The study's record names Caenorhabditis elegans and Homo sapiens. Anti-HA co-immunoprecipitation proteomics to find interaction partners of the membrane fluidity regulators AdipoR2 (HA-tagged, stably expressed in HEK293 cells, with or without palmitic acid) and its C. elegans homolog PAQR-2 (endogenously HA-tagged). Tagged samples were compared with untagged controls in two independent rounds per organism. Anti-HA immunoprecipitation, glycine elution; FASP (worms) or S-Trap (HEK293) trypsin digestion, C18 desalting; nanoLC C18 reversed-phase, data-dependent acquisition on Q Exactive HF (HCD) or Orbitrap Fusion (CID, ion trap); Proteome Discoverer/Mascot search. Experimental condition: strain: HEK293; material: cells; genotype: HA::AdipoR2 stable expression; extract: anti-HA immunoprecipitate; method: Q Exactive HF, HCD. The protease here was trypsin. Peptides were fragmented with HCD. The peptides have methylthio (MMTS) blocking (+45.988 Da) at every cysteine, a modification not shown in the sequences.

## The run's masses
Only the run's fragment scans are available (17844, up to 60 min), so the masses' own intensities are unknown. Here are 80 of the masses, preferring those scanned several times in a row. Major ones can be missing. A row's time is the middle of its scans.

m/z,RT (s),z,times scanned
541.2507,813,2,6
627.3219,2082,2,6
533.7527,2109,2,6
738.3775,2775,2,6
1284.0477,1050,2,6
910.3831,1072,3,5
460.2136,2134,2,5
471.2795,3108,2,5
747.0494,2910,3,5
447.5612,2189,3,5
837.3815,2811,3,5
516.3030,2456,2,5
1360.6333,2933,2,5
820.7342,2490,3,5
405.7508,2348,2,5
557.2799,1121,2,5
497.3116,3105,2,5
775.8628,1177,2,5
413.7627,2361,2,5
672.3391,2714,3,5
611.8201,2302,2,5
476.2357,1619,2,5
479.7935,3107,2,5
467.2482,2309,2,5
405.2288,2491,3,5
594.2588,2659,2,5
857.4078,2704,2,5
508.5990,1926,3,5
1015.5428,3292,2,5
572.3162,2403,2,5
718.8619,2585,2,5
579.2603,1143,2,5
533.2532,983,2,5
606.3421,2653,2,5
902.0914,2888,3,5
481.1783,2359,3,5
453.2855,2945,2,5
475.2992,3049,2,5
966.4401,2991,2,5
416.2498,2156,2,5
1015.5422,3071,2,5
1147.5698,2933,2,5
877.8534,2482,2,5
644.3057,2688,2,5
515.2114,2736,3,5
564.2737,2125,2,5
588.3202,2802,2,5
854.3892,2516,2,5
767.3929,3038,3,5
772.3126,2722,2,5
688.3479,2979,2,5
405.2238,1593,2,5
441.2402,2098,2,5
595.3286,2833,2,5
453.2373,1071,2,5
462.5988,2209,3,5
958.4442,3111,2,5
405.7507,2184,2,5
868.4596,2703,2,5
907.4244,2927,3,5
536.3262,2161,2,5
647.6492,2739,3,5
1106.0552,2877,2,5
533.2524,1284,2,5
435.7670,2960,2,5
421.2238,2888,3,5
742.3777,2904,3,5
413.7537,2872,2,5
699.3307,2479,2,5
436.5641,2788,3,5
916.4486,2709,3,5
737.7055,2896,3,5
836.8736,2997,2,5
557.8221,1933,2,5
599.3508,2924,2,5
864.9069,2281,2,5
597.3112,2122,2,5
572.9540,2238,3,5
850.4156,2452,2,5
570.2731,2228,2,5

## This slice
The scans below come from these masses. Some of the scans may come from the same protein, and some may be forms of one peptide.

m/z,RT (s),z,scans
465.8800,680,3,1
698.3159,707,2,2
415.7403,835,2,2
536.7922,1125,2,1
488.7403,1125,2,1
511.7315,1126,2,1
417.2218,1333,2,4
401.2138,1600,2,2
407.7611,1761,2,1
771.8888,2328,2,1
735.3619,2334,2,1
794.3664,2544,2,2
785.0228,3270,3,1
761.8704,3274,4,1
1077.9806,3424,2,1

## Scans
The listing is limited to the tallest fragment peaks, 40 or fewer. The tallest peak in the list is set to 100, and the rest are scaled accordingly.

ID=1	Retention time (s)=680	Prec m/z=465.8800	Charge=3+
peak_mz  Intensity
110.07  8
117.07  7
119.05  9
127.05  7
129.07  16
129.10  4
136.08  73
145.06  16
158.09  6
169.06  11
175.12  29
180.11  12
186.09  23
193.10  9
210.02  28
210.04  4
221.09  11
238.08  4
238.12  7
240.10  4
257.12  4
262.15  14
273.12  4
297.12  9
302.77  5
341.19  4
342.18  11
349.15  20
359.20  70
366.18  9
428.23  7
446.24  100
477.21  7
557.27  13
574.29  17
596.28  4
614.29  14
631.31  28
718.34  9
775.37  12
Putative peptide: YGQQGSGSGQSPSR [0.99]
Source protein: Hornerin (HRNR, Q86YZ3), a common contaminant
Assignments: y4 446.24, imm(Y) 136.08, y3 359.20, y1 175.12, y6 631.31, internal GQ 186.09, b3 349.15, y5 574.29, internal GS 145.06, y2 262.15, y6-NH3 614.29, y5-NH3 557.27, y8 775.37, y3++ 180.11, y3-NH3 342.18, b2 221.09, a2 193.10, y7 718.34, internal GS-H2O 127.05, b4 477.21, internal GS-CO 117.07, y4-H2O 428.23, y1-NH3 158.09, internal QQ 257.12, internal QGS 273.12, y3-H2O 341.19

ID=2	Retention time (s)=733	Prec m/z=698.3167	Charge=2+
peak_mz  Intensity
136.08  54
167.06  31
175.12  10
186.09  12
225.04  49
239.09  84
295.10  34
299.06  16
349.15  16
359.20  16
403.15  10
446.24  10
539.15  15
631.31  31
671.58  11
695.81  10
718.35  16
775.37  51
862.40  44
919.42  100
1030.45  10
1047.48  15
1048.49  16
The same neutral mass as scan 1, in a different charge state. Recurring here: that scan's b3, y1, y3, y4, y6, y7 and y8.
Putative peptide: YGQQGSGSGQSPSR [0.99]
Source protein: Hornerin (HRNR, Q86YZ3), a common contaminant
Assignments: y10 919.42, imm(Y) 136.08, y8 775.37, y9 862.40, y6 631.31, y3 359.20, b3 349.15, y11 isotope 1048.49, y7 718.35, y11 1047.48, internal GQ 186.09, y11-NH3 1030.45, y1 175.12, y4 446.24

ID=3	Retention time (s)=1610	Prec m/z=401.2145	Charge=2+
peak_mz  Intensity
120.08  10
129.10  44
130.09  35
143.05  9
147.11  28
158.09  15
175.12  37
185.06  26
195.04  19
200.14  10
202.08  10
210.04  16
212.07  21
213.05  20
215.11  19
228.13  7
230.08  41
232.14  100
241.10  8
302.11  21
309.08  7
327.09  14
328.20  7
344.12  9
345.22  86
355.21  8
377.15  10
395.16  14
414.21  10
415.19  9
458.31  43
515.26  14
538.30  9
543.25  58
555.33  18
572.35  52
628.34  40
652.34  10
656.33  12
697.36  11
Putative peptide: DNNLLGR [0.99]
Source protein: Heat shock 70 kDa protein 1A (HSPA1A, P0DMV8) (or a close relative)
Assignments: y2 232.14, y3 345.22, y5 572.35, y4 458.31, b2 230.08, y1 175.12, b2-H2O 212.07, b2-NH3 213.05, y2-NH3 215.11, y5-NH3 555.33, y1-NH3 158.09, b3-NH3 327.09, internal NL-CO 200.14, a2 202.08, b3 344.12, y3-NH3 328.20, internal NL 228.13

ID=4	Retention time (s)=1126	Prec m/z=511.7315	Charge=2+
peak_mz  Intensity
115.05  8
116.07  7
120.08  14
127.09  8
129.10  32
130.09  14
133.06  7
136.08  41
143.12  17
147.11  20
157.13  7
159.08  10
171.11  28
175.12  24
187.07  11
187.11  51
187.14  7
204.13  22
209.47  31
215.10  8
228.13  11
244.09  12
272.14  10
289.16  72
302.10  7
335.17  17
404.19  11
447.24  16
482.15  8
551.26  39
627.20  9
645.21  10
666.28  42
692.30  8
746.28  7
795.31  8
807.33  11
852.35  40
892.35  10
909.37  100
Putative peptide: LGGEDFDNR [0.99]
Source protein: Heat shock 70 kDa protein 1A (HSPA1A, P0DMV8) (or a close relative)
Assignments: y8 909.37, y2 289.16, y5 666.28, y7 852.35, y4 551.26, b2 171.11, y1 175.12, a2 143.12, imm(F) 120.08, internal GGE 244.09, b3 228.13, internal GE 187.07, y3 404.19, y2-NH3 272.14, internal GE-CO 159.08, y8-NH3 892.35, internal GG 115.05, internal GED 302.10

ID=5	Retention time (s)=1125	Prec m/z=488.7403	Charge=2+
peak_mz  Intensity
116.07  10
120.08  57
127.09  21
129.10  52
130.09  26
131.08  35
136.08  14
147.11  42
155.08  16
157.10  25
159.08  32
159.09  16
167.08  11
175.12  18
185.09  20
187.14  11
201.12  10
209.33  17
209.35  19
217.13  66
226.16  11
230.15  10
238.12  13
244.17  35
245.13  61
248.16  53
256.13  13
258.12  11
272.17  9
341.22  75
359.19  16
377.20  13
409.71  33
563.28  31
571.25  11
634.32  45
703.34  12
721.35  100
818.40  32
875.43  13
Putative peptide: TGPSAWETK [0.99]
Source protein: Protein-L-isoaspartate O-methyltransferase domain-containing protein 2 (PCMTD2, Q9NV79)
Assignments: y6 721.35, y2 248.16, y1-H2O 129.10, y5 634.32, y1 147.11, a2 131.08, y7++ 409.71, b2 159.08, y7 818.40, y4 563.28, y1-NH3 130.09, internal PS-CO 157.10, internal GP-CO 127.09, internal PS 185.09, imm(W) 159.09, internal GP 155.08, y3-H2O 359.19, y8 875.43, b3-H2O 238.12, b3 256.13, y3 377.20, y6-H2O 703.34, internal PS-H2O 167.08, internal AW 258.12, internal PSAWE 571.25, y2-H2O 230.15

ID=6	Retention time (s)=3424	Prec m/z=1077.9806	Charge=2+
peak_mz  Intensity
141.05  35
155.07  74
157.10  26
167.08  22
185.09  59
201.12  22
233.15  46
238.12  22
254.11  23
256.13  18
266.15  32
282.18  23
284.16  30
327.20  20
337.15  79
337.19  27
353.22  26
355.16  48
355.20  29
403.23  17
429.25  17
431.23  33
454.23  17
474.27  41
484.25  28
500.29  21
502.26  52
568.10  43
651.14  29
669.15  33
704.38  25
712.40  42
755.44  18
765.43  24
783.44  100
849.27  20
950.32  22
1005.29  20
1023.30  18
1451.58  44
Putative peptide: APSVFPLAPCCGDTPSSTVTL [0.90]
Assignments: b8 783.44, b5 502.26, y2 233.15, b14 1451.58, internal PCCGD 568.10, b7 712.40, a5 474.27, internal PCCGDT 669.15, internal PSVF 431.23, internal PSV-H2O 266.15, internal PSV 284.16, b4 355.20, b5-H2O 484.25, b4-H2O 337.19, y7 704.38, b8-H2O 765.43, internal PLA 282.18, b3-H2O 238.12, a4 327.20, b3 256.13, a8 755.44, internal FPLA 429.25

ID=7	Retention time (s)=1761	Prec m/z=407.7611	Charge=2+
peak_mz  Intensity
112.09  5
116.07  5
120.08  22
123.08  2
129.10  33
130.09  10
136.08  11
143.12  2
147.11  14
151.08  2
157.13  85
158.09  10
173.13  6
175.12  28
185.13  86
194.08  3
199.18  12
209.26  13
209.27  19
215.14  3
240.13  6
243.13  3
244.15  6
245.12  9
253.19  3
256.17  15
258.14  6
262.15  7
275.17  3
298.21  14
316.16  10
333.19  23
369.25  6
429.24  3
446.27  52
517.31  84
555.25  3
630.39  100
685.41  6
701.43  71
Putative peptide: IALALASR [0.99]
Source protein: Glutathione hydrolase 7 (GGT7, Q9UJ14)
Assignments: y6 630.39, b2 185.13, a2 157.13, y5 517.31, y7 701.43, y4 446.27, y1 175.12, y3 333.19, internal ALA 256.17, b3 298.21, y1-NH3 158.09, y3-NH3 316.16, y2-NH3 245.12, y2 262.15, b4 369.25, imm(R-NH3) 112.09, y4-NH3 429.24

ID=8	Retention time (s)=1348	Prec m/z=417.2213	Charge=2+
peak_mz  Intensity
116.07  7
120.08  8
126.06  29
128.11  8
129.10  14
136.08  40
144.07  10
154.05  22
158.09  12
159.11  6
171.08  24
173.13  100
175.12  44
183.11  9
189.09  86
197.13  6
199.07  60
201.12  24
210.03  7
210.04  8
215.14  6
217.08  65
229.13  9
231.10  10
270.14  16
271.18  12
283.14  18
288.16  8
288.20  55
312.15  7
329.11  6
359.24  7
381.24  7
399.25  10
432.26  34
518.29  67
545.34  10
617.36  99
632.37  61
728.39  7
Putative peptide: SEVTELR [0.70]
Source protein: Keratin, type I cytoskeletal 16 (KRT16, P08779) (or a close relative), a common contaminant, if the peptide is right
Assignments: internal VT-CO 173.13, y5 617.36, a2 189.09, y4 518.29, b2 217.08, b2-H2O 199.07, y2 288.20, y1 175.12, internal VT 201.12, y1-NH3 158.09, y2-NH3 271.18, internal TE 231.10, internal VT-H2O 183.11, a3 288.16, y6-H2O 728.39

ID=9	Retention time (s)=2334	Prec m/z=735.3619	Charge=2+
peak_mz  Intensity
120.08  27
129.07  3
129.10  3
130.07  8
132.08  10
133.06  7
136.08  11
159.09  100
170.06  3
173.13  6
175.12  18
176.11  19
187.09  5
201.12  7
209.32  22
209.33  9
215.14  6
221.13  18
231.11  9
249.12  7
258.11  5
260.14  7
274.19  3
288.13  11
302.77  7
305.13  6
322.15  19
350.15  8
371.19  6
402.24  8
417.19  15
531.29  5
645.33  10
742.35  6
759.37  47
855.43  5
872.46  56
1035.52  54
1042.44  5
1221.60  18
Putative peptide: FTWYINNEQVR [0.99]
Assignments: imm(W) 159.09, y7 872.46, y8 1035.52, y6 759.37, imm(F) 120.08, internal WY-CO 322.15, y1 175.12, y9 1221.60, a2 221.13, b3-H2O 417.19, internal TW 288.13, imm(Y) 136.08, y5 645.33, b2-H2O 231.11, y3 402.24, internal WY 350.15, internal TW-CO 260.14, b2 249.12, y6-NH3 742.35, y7-NH3 855.43, internal EQ 258.11, y4 531.29, y2 274.19

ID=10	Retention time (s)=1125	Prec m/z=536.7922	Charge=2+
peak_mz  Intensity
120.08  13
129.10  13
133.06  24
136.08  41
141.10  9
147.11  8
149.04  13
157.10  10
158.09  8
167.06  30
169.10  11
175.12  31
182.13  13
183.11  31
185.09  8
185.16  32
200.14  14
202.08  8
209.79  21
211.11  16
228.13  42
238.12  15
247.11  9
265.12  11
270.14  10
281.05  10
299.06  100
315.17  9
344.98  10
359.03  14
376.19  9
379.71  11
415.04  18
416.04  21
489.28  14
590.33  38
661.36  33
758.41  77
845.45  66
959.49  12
Putative peptide: QVSENLVQR [0.90]
Source protein: Breast cancer anti-estrogen resistance protein 3 (BCAR3, O75815)
Assignments: y6 758.41, y7 845.45, b2 228.13, y1 175.12, b2-NH3 211.11, a2 200.14, y6++ 379.71, b3 315.17, y1-NH3 158.09

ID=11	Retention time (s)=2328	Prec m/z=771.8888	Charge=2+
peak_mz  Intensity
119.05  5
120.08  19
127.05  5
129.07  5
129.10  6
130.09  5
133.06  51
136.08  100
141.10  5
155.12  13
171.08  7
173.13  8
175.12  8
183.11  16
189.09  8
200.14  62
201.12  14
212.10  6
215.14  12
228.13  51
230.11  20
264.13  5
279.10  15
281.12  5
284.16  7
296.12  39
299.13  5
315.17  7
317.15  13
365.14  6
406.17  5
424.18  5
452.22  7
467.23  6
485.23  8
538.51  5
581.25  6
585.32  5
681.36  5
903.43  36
Putative peptide: no reliable match

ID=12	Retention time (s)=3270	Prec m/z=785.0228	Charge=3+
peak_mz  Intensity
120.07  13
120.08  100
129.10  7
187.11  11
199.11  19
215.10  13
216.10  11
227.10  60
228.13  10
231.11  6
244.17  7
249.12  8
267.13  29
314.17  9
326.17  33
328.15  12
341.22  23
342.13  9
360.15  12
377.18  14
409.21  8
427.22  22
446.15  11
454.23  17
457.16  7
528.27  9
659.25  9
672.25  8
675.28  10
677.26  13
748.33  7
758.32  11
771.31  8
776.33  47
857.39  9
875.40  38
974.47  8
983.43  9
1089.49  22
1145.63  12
Putative peptide: TPEVTCVVVDVSQDDPEVQFT [0.99]
Assignments: imm(F) 120.08, internal PE 227.10, b7 776.33, b8 875.40, internal PEV 326.17, y2 267.13, b4 427.22, b10 1089.49, b2 199.11, internal PEVQ 454.23, y3-H2O 377.18, y1 120.07, b6 677.26, internal VD 215.10, b3 328.15, internal SQDD 446.15, internal SQ 216.10, internal VS 187.11, b7-H2O 758.32, internal VQ 228.13, internal PEVTCV 675.28, internal VVD 314.17, b8-H2O 857.39, b5 528.27, internal DPE 342.13, b6-H2O 659.25, b9 974.47, y2-H2O 249.12, b4-H2O 409.21, internal DDPE 457.16, a7 748.33

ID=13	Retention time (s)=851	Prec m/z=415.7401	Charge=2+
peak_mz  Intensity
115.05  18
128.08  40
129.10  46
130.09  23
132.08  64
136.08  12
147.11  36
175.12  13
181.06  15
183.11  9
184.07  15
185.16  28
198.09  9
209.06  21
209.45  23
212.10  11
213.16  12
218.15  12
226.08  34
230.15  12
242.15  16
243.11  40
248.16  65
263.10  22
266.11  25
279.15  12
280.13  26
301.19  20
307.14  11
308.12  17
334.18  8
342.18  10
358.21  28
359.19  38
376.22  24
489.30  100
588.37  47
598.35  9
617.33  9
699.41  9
Putative peptide: QNVLQTK [0.95]
Source protein: Serpentine Receptor, class H (srh-52, O17990, Caenorhabditis elegans)
Assignments: y4 489.30, y2 248.16, y5 588.37, y1-H2O 129.10, b2 243.11, y3-NH3 359.19, y1 147.11, b2-NH3 226.08, y3-H2O 358.21, internal VL-CO 185.16, y3 376.22, y1-NH3 130.09, internal LQ 242.15, y2-H2O 230.15, internal VL 213.16, b3 342.18

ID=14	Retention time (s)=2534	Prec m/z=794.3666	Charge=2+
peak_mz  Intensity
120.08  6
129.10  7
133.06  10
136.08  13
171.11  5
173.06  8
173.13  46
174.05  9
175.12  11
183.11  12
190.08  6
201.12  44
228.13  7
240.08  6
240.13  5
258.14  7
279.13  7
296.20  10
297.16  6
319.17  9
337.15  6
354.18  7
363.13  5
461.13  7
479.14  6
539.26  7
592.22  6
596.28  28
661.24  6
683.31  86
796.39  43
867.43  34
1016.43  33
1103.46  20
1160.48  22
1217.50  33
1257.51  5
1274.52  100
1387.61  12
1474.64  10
Putative peptide: ISIGGGSCAISGGYGSR [0.99]
Source protein: Keratin, type II cytoskeletal 6A (KRT6A, P02538) (or a close relative), a common contaminant
Assignments: y14 1274.52, y7 683.31, a2 173.13, b2 201.12, y8 796.39, y9 867.43, y13 1217.50, y10 1016.43, y6 596.28, y12 1160.48, y11 1103.46, imm(Y) 136.08, y15 1387.61, b2-H2O 183.11, y1 175.12, b3-H2O 296.20, y16 1474.64, y3 319.17, internal SIG 258.14, y5 539.26, internal IGG 228.13, internal SIG-H2O 240.13, internal IG 171.11

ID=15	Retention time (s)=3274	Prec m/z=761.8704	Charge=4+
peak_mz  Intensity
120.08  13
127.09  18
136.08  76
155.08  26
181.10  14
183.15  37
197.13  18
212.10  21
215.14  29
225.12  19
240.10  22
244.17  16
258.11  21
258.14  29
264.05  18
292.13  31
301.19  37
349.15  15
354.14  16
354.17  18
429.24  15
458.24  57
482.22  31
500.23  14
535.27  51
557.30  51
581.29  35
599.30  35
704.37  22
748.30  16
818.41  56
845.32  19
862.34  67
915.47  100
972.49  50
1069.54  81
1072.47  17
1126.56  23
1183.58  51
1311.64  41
Putative peptide: ELEQVCNPIISGLYQGAGGPGPGGFGAQGPK [0.99]
Source protein: Heat shock 70 kDa protein 1A (HSPA1A, P0DMV8)
Assignments: y10 915.47, y12 1069.54, imm(Y) 136.08, b7 862.34, y10++ 458.24, y9 818.41, y6 557.30, y12++ 535.27, y14 1183.58, y11 972.49, y16 1311.64, y3 301.19, b5-H2O 581.29, b5 599.30, b4-H2O 482.22, internal YQ 292.13, internal ISG 258.14, a2 215.14, internal GP 155.08, y13 1126.56, internal EQ-H2O 240.10, y7 704.37, internal EQ 258.11, internal NP 212.10, b2-H2O 225.12, b7-NH3 845.32, internal GP-CO 127.09, b3-H2O 354.17, internal CN 264.05, b9 1072.47, y2 244.17, b6 748.30, internal YQG 349.15, y4 429.24, b4 500.23, imm(F) 120.08

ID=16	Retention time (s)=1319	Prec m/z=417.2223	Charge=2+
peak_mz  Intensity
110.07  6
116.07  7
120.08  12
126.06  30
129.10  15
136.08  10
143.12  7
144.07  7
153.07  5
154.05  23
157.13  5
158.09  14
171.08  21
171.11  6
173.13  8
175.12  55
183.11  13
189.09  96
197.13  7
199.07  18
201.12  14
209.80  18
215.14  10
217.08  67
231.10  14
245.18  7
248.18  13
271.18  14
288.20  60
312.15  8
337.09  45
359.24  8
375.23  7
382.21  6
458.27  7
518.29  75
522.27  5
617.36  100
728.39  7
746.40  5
Putative peptide: SEVTELR [0.85]
Source protein: Keratin, type I cytoskeletal 16 (KRT16, P08779) (or a close relative), a common contaminant
Assignments: y5 617.36, a2 189.09, y4 518.29, b2 217.08, y2 288.20, y1 175.12, b2-H2O 199.07, y1-NH3 158.09, y2-NH3 271.18, internal VT 201.12, internal TE 231.10, internal VT-H2O 183.11, internal VT-CO 173.13, y6-H2O 728.39, y6 746.40

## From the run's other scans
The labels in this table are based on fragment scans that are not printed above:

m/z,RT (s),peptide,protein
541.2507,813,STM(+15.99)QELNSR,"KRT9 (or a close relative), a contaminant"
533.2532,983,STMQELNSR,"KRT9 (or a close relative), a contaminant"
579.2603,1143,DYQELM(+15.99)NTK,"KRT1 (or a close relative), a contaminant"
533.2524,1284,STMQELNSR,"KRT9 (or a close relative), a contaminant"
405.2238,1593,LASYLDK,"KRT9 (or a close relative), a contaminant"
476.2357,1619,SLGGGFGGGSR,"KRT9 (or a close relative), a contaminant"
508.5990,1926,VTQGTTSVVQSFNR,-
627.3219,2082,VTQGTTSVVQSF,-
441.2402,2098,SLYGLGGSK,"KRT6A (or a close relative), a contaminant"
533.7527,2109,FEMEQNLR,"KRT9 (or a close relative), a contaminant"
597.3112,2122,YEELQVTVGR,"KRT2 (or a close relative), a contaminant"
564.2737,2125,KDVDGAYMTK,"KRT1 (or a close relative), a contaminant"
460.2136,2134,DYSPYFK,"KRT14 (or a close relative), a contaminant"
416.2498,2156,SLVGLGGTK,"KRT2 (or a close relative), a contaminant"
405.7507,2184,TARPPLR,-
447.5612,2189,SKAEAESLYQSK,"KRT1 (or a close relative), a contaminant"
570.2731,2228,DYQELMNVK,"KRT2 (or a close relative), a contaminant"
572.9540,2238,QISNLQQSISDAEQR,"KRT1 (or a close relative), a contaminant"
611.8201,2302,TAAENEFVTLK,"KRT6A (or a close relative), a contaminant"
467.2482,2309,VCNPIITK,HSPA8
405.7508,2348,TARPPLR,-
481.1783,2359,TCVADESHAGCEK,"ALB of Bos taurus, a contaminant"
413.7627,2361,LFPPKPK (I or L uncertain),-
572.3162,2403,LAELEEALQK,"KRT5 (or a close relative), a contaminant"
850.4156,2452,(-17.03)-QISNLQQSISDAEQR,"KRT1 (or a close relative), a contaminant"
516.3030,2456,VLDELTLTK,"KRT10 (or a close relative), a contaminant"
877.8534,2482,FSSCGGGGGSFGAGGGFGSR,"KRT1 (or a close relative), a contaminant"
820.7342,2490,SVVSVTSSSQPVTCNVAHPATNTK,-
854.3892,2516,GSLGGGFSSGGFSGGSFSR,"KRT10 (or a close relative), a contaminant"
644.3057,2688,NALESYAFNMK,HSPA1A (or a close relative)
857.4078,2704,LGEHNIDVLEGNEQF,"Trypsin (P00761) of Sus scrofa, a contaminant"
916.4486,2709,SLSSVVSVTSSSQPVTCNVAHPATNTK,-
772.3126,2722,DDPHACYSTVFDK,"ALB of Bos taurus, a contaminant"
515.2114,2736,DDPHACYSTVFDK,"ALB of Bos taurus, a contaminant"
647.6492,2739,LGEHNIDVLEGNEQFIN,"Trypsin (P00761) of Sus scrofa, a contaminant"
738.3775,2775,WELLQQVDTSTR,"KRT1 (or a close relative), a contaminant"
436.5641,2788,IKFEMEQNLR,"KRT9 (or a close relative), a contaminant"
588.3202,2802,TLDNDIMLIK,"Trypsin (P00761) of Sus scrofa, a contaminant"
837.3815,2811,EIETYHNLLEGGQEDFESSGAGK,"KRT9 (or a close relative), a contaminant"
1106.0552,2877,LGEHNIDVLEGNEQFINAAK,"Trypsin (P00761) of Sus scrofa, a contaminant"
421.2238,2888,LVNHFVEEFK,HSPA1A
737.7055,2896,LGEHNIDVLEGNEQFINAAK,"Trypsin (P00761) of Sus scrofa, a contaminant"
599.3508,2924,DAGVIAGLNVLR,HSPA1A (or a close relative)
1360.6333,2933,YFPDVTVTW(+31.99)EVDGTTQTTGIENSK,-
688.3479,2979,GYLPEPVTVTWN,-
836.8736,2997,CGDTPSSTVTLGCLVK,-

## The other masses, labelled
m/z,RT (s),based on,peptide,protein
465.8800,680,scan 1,YGQQGSGSGQSPSR,"HRNR, a contaminant"
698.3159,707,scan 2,YGQQGSGSGQSPSR,"HRNR, a contaminant"
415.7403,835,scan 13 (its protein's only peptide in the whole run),QNVLQTK,srh-52 (rests on one peptide)
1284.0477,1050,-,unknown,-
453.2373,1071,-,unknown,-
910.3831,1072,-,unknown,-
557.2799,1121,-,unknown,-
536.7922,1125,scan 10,QVSENLVQR,BCAR3
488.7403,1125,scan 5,TGPSAWETK,PCMTD2
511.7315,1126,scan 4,LGGEDFDNR,HSPA1A (or a close relative)
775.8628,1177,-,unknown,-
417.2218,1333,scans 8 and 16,SEVTELR,"KRT16 (or a close relative), a contaminant"
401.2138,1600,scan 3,DNNLLGR,HSPA1A (or a close relative)
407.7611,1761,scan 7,IALALASR,GGT7
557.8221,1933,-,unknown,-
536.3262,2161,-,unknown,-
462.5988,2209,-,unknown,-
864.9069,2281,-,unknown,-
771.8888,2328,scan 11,unknown,-
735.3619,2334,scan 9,FTWYINNEQVR,-
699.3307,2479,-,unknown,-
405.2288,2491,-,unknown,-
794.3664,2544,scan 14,ISIGGGSCAISGGYGSR,"KRT6A (or a close relative), a contaminant"
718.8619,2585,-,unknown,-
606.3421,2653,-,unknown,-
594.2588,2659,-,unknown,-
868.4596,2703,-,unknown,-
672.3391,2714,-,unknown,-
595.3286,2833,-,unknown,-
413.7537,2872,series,"likely a PEG-type polymer or detergent, one of a series 44.026 Da apart in neutral mass",-
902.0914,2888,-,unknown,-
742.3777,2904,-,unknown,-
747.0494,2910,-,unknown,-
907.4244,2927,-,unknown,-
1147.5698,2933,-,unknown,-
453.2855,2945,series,"likely a PEG-type polymer or detergent, one of a series 44.026 Da apart in neutral mass",-
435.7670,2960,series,"likely a PEG-type polymer or detergent, one of a series 44.026 Da apart in neutral mass",-
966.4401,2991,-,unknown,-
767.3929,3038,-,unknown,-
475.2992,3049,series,"likely a PEG-type polymer or detergent, one of a series 44.026 Da apart in neutral mass",-
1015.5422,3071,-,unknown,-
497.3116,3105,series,"likely a PEG-type polymer or detergent, one of a series 44.026 Da apart in neutral mass",-
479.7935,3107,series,"likely a PEG-type polymer or detergent, one of a series 44.026 Da apart in neutral mass",-
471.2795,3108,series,"likely a PEG-type polymer or detergent, one of a series 44.026 Da apart in neutral mass",-
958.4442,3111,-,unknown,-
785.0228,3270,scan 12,TPEVTCVVVDVSQDDPEVQFT,-
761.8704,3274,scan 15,ELEQVCNPIISGLYQGAGGPGPGGFGAQGPK,HSPA1A
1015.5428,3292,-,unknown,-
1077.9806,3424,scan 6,APSVFPLAPCCGDTPSSTVTL,-

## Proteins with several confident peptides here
- Scans 3, 4 and 15: 3 peptides of Heat shock 70 kDa protein 1A (HSPA1A, P0DMV8). These scans cover residues 228-236, 452-458 and 598-628 of its 641 residues. 2 of the peptides could also come from a close relative.